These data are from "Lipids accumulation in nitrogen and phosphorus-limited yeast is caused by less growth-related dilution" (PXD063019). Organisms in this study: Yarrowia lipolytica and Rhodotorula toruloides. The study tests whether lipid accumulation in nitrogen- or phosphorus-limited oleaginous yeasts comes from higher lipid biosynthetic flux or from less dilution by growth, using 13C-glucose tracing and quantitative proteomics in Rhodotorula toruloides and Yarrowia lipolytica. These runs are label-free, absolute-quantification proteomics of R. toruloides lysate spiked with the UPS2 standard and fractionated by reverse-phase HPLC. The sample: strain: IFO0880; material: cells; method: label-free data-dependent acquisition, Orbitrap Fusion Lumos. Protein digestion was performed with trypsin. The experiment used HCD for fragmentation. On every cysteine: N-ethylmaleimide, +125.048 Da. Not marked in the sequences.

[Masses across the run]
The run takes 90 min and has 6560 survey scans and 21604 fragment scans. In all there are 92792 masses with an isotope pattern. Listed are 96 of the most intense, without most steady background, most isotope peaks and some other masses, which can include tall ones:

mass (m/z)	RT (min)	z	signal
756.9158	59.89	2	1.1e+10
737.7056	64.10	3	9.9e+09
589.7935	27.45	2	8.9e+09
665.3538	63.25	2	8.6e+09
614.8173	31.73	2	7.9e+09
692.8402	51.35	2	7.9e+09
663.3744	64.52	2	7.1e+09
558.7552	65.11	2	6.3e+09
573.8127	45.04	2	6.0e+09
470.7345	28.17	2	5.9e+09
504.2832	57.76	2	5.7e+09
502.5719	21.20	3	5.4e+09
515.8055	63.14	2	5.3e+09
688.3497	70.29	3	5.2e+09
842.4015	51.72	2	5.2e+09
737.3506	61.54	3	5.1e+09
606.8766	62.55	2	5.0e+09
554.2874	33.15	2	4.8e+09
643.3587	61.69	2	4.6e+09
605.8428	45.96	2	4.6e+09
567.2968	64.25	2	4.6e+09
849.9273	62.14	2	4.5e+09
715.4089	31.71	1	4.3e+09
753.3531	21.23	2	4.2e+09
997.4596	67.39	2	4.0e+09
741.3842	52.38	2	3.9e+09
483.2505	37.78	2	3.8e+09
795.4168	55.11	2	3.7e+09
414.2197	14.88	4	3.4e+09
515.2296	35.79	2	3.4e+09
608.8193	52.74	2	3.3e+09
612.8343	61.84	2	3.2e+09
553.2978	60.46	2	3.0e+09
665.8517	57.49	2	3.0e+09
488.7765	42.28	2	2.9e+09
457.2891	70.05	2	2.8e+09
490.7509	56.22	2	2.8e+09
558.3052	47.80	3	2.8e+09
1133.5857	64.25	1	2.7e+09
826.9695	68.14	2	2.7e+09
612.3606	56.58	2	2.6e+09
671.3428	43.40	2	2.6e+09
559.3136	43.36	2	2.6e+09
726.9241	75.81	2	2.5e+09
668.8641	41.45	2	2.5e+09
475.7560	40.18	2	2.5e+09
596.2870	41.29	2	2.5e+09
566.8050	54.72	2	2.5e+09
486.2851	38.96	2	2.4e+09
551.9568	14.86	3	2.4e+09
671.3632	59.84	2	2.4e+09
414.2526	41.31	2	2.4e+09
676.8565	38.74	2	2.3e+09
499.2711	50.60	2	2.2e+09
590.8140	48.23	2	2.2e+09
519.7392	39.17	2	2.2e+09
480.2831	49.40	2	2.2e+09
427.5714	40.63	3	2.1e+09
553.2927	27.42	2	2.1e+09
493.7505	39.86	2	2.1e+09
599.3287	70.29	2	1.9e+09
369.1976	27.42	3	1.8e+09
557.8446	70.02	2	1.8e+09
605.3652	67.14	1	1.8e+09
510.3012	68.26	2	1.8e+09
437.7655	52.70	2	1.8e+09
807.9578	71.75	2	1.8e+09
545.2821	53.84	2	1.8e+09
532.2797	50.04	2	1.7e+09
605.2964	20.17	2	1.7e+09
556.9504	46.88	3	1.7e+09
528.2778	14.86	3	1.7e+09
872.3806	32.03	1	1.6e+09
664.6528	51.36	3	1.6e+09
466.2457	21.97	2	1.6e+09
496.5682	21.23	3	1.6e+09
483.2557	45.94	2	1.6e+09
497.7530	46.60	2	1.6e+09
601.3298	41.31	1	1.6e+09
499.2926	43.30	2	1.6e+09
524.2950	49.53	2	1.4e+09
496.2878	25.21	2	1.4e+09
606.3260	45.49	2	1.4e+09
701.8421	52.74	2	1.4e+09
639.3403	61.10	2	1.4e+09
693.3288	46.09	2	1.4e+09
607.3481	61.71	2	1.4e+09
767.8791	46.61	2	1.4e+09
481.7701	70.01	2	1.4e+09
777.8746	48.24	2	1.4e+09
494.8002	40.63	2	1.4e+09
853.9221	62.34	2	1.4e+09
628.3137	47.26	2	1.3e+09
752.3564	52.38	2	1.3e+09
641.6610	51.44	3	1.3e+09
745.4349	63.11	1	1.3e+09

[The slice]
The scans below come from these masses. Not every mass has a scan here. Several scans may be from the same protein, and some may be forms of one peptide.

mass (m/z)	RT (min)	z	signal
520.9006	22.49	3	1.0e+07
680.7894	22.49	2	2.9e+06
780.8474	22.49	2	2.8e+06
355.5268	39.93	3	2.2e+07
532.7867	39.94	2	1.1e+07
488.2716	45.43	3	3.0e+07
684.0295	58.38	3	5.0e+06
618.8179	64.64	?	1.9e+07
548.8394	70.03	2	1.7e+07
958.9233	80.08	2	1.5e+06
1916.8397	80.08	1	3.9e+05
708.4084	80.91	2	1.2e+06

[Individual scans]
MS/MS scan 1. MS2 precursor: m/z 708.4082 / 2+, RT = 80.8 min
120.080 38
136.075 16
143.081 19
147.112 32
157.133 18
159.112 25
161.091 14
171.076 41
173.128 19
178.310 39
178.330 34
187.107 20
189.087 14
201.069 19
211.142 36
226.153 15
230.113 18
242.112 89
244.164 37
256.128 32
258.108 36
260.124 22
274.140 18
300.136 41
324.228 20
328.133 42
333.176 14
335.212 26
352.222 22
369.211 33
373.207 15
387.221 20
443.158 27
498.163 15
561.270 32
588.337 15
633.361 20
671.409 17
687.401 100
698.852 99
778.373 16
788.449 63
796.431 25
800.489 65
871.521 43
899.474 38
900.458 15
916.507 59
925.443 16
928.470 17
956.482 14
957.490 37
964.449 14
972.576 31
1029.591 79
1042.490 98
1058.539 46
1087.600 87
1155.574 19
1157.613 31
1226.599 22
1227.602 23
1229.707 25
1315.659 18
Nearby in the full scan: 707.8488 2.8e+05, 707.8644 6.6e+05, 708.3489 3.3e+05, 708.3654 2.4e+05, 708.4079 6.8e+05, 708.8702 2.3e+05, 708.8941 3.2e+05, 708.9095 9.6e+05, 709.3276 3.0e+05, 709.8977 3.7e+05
Peak labels: 147.112 = y1, 588.337 = y5, 788.449 = y7, 916.507 = y8, 1029.591 = y9, 1229.707 = y11, 187.107 = b2, 274.140 = b3, 387.221 = b4, 899.474 = y8-NH3, 256.128 = b3-H2O, 369.211 = b4-H2O, 159.112 = a2
Candidate: SVSILQSIDVNLK [99%]
From: ATP-dependent RNA helicase eIF4A (FGENESH: predicted gene_4.63, A0A0K3CGW5)

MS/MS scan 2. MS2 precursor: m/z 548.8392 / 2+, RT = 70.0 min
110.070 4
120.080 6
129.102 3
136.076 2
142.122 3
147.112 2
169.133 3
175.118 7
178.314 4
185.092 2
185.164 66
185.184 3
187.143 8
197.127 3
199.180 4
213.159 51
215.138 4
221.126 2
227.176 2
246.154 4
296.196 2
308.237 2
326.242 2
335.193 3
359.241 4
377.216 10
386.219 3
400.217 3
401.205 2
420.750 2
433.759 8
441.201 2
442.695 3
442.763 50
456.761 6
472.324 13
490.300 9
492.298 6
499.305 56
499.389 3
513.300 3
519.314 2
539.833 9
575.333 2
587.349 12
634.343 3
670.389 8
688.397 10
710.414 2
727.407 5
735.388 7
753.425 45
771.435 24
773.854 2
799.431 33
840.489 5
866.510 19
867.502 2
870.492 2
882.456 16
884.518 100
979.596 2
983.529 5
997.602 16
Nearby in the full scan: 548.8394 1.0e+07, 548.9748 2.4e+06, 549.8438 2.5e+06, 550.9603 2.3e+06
Peak labels: 175.118 = y1, 246.154 = y2, 359.241 = y3, 472.324 = y4, 587.349 = y5, 688.397 = y6, 771.435 = y7, 386.219 = y7++, 884.518 = y8, 442.763 = y8++, 997.602 = y9, 499.305 = y9++, 213.159 = b2, 326.242 = b3, 670.389 = y6-H2O, 753.425 = y7-H2O, 377.216 = y7-H2O++, 866.510 = y8-H2O, 867.502 = y8-NH3, 433.759 = y8-H2O++, 979.596 = y9-H2O, 490.300 = y9-H2O++, 308.237 = b3-H2O, 185.164 = a2, 539.833 = prec-H2O++, 169.133 = internal-IT(-18.01)-CO, 185.092 = internal-T(-18.01)T, 197.127 = internal-IT(-18.01), 199.180 = internal-LI-CO, 227.176 = internal-LI
Candidate: VLIT(-18.01)TDLLAR [80%] or VLITT(-18.01)DLLAR [10%]
From: ATP-dependent RNA helicase eIF4A (FGENESH: predicted gene_4.63, A0A0K3CGW5)

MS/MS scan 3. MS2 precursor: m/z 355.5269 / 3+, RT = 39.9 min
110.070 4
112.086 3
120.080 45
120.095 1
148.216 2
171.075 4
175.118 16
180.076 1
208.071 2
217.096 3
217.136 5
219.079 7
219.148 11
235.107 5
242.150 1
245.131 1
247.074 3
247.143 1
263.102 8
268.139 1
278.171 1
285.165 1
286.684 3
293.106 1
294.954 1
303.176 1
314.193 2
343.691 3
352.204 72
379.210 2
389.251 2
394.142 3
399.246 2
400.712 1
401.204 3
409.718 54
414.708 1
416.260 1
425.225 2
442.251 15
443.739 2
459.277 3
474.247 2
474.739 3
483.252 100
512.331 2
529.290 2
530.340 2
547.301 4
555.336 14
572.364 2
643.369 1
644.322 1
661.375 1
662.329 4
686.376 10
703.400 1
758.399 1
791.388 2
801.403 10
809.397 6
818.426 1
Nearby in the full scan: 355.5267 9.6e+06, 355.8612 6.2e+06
Peak labels: 175.118 = y1, 459.277 = y3, 572.364 = y4, 286.684 = y4++, 703.400 = y5, 352.204 = y5++, 818.426 = y6, 409.718 = y6++, 483.252 = y7++, 247.143 = b2, 314.193 = y2-NH3, 442.251 = y3-NH3, 555.336 = y4-NH3, 278.171 = y4-NH3++, 686.376 = y5-NH3, 343.691 = y5-NH3++, 801.403 = y6-NH3, 400.712 = y6-H2O++, 401.204 = y6-NH3++, 474.247 = y7-H2O++, 474.739 = y7-NH3++, 219.148 = a2, 217.136 = internal-MI-CO, 219.079 = internal-DM-CO, 235.107 = internal-FD-CO, 242.150 = internal-IQ, 245.131 = internal-MI, 247.074 = internal-DM, 263.102 = internal-FD, 285.165 = internal-QR, 394.142 = internal-FDM, 529.290 = internal-MIQR, 112.086 = Imm-R-NH3, 120.080 = Imm-F
Candidate: VFDMIQRR [99%]
From: ATP-dependent RNA helicase eIF4A (FGENESH: predicted gene_4.63, A0A0K3CGW5)

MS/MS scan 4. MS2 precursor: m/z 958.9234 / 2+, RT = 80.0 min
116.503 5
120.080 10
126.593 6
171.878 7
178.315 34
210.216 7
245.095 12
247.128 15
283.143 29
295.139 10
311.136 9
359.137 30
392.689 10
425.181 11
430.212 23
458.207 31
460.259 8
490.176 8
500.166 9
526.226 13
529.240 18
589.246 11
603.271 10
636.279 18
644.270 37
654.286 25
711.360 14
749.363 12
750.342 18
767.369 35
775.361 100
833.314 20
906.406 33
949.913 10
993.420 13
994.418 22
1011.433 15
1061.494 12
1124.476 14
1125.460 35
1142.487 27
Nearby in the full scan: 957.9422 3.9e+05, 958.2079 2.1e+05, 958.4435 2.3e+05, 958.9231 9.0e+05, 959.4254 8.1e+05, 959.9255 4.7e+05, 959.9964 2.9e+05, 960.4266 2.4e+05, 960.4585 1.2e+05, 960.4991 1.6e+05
Peak labels: 247.128 = y2, 775.361 = y7, 906.406 = y8, 311.136 = b2, 425.181 = b3, 526.226 = b4, 654.286 = b5, 767.369 = b6, 1011.433 = b8, 1142.487 = b9, 711.360 = y7-CH4SO, 636.279 = b5-H2O, 749.363 = b6-H2O, 750.342 = b6-NH3, 993.420 = b8-H2O, 994.418 = b8-NH3, 1124.476 = b9-H2O, 1125.460 = b9-NH3, 283.143 = a2, 949.913 = prec-H2O++, 245.095 = internal-PM(+15.99), 359.137 = internal-PM(+15.99)N, 458.207 = internal-PM(+15.99)NV, 490.176 = internal-MPM(+15.99)N, 529.240 = internal-PM(+15.99)NVA, 644.270 = internal-PM(+15.99)NVAD, 120.080 = Imm-F
Candidate: FYNTQIDEMPM(+15.99)NVADL [95%]
From: ATP-dependent RNA helicase eIF4A (FGENESH: predicted gene_4.63, A0A0K3CGW5)

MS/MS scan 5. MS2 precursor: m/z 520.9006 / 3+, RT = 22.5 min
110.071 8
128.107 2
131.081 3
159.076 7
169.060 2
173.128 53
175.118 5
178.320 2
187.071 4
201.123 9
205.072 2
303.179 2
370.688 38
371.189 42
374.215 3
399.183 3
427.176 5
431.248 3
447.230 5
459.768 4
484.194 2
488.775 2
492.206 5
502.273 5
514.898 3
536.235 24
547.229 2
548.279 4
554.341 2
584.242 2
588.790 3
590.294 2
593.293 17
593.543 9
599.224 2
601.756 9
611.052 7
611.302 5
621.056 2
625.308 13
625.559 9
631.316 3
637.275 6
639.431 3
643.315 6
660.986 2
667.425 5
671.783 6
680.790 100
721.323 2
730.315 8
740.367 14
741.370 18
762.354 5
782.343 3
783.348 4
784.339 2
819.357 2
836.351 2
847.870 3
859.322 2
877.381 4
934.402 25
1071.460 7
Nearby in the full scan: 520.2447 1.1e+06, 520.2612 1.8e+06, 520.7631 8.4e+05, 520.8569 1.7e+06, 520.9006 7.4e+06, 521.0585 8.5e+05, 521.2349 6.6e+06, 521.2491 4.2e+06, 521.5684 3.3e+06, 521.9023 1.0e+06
Peak labels: 175.118 = y1, 303.179 = y2, 374.215 = y3, 502.273 = y4, 631.316 = y5, 762.354 = y6, 877.381 = y7, 934.402 = y8, 1071.460 = y9, 536.235 = y9++, 601.756 = y10++, 637.275 = y11++, 680.790 = y12++, 730.315 = y13++, 201.123 = b2, 671.783 = y12-H2O++, 721.323 = y13-H2O++, 173.128 = a2, 514.898 = prec-H2O+++, 131.081 = internal-SA-CO, 159.076 = internal-SA, 427.176 = internal-SAMH, 110.071 = Imm-H
Candidate: TVSAMHGDMEQAQR [99%]
From: ATP-dependent RNA helicase eIF4A (FGENESH: predicted gene_4.63, A0A0K3CGW5)

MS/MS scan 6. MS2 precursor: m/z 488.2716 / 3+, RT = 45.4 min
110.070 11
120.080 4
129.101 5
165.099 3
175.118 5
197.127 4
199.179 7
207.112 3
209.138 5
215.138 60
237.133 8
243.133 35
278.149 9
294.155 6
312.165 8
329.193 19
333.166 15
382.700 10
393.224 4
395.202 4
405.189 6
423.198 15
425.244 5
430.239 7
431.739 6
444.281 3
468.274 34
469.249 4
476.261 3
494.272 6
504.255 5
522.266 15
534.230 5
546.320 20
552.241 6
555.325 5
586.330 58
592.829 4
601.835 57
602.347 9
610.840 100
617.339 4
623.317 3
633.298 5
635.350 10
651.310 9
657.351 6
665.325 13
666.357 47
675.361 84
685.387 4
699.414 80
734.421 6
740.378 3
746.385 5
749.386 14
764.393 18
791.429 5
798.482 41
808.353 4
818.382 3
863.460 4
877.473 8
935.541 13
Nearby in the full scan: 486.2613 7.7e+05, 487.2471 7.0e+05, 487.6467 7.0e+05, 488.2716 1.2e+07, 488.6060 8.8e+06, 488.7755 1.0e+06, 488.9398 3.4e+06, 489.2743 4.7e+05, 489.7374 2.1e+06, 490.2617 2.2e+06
Peak labels: 175.118 = y1, 329.193 = y3, 165.099 = y3++, 430.239 = y4, 586.330 = y6, 699.414 = y7, 798.482 = y8, 935.541 = y9, 468.274 = y9++, 546.320 = y11++, 610.840 = y12++, 675.361 = y13++, 243.133 = b2, 665.325 = b6, 333.166 = b6++, 764.393 = b7, 382.700 = b7++, 877.473 = b8, 312.165 = y3-NH3, 207.112 = y4-NH3++, 469.249 = y5-H2O, 601.835 = y12-H2O++, 666.357 = y13-H2O++, 746.385 = b7-H2O, 215.138 = a2, 209.138 = internal-VH-CO, 237.133 = internal-VH, 294.155 = internal-GVH, 393.224 = internal-GVHV, 423.198 = internal-EGVH, 110.070 = Imm-H
Candidate: LQ(+0.98)EGVHVIVGTPGR [85%] or IQ(+0.98)EGVHVIVGTPGR [10%]
From: ATP-dependent RNA helicase eIF4A (FGENESH: predicted gene_4.63, A0A0K3CGW5)

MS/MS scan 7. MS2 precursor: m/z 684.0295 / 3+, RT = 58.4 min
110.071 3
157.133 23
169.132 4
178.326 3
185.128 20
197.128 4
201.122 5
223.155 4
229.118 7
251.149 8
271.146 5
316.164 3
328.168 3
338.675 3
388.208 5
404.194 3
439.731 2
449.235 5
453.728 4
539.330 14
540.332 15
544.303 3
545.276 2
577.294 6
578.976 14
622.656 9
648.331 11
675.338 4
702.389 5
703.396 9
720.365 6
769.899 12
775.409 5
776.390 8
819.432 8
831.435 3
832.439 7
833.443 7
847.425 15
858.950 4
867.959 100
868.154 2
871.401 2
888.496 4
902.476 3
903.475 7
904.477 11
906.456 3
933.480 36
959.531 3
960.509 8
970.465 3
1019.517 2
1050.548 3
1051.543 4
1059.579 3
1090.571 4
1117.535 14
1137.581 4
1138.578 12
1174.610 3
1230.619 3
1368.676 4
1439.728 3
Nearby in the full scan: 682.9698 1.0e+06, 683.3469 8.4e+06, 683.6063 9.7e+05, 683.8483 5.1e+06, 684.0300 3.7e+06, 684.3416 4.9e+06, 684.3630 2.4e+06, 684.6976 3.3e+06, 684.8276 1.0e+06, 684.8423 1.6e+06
Peak labels: 449.235 = y5, 577.294 = y6, 648.331 = y7, 776.390 = y8, 847.425 = y9, 960.509 = y10, 1059.579 = y11, 1174.610 = y12, 1368.676 = y14, 1439.728 = y15, 720.365 = y15++, 769.899 = y16++, 819.432 = y17++, 867.959 = y18++, 578.976 = y18+++, 933.480 = y19++, 622.656 = y19+++, 185.128 = b2, 1090.571 = b11, 858.950 = y18-H2O++, 157.133 = a2, 169.132 = internal-PV-CO, 197.128 = internal-PV, 328.168 = internal-MPV, 110.071 = Imm-H
Candidate: AIMPVVAGHDVIAQAQSGTGK [99%]
From: ATP-dependent RNA helicase eIF4A (FGENESH: predicted gene_4.63, A0A0K3CGW5)
Looks chimeric with: HLFVNPDCGLK (2+, m/z 684.34): 251.149 = b2, 545.276 = y4, 871.401 = y7, 970.465 = y8, 1117.535 = y9, 1230.619 = y10

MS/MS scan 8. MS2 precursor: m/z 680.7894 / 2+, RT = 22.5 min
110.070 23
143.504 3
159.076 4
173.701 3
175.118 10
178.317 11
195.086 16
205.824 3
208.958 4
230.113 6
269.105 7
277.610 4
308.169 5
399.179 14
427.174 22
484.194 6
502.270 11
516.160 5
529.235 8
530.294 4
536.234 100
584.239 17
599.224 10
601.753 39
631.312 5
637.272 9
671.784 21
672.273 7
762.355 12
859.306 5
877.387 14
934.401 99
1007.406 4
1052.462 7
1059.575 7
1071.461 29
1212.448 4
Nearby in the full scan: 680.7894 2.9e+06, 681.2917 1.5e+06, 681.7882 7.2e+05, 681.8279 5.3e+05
Relative to scan 5, the neutral mass is about 200.12 Da lighter. The two peak together, so the shorter may have broken off the longer in the ion source. The peaks in common include scan 5's y5, y6, y7, y8, y9, y9++, y10++ and y11++.
Peak labels: 175.118 = y1, 502.270 = y4, 631.312 = y5, 762.355 = y6, 877.387 = y7, 934.401 = y8, 1071.461 = y9, 536.234 = y9++, 601.753 = y10++, 637.272 = y11++, 159.076 = b2, 427.174 = b4, 484.194 = b5, 599.224 = b6, 859.306 = b8, 399.179 = a4, 671.784 = prec-H2O++, 672.273 = prec-NH3++, 195.086 = internal-HG, 269.105 = internal-MH, 110.070 = Imm-H
Candidate: SAMHGDMEQAQR [99%]
From: ATP-dependent RNA helicase eIF4A (FGENESH: predicted gene_4.63, A0A0K3CGW5)

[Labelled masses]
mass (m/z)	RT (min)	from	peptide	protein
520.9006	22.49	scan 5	TVSAMHGDMEQAQR	ATP-dependent RNA helicase eIF4A (A0A0K3CGW5)
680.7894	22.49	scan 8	SAMHGDMEQAQR	ATP-dependent RNA helicase eIF4A (A0A0K3CGW5)
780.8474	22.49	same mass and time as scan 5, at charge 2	TVSAMHGDMEQAQR	ATP-dependent RNA helicase eIF4A (A0A0K3CGW5)
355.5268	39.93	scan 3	VFDMIQRR	ATP-dependent RNA helicase eIF4A (A0A0K3CGW5)
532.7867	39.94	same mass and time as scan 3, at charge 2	VFDMIQRR	ATP-dependent RNA helicase eIF4A (A0A0K3CGW5)
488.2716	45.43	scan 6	LQ(+0.98)EGVHVIVGTPGR	ATP-dependent RNA helicase eIF4A (A0A0K3CGW5)
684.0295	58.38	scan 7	AIMPVVAGHDVIAQAQSGTGK	ATP-dependent RNA helicase eIF4A (A0A0K3CGW5)
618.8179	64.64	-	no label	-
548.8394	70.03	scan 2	VLIT(-18.01)TDLLAR (site uncertain)	ATP-dependent RNA helicase eIF4A (A0A0K3CGW5)
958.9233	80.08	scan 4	FYNTQIDEMPM(+15.99)NVADL	ATP-dependent RNA helicase eIF4A (A0A0K3CGW5)
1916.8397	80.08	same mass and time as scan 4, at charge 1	FYNTQIDEMPM(+15.99)NVADL	ATP-dependent RNA helicase eIF4A (A0A0K3CGW5)
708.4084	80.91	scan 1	SVSILQSIDVNLK	ATP-dependent RNA helicase eIF4A (A0A0K3CGW5)

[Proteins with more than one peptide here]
- Scans 1, 2, 3, 4, 5, 6, 7 and 8: 8 peptides of ATP-dependent RNA helicase eIF4A (FGENESH: predicted gene_4.63, A0A0K3CGW5). These scans cover residues 73-93, 98-110, 158-179, 308-321, 335-344 and 400-415 of its 416 residues.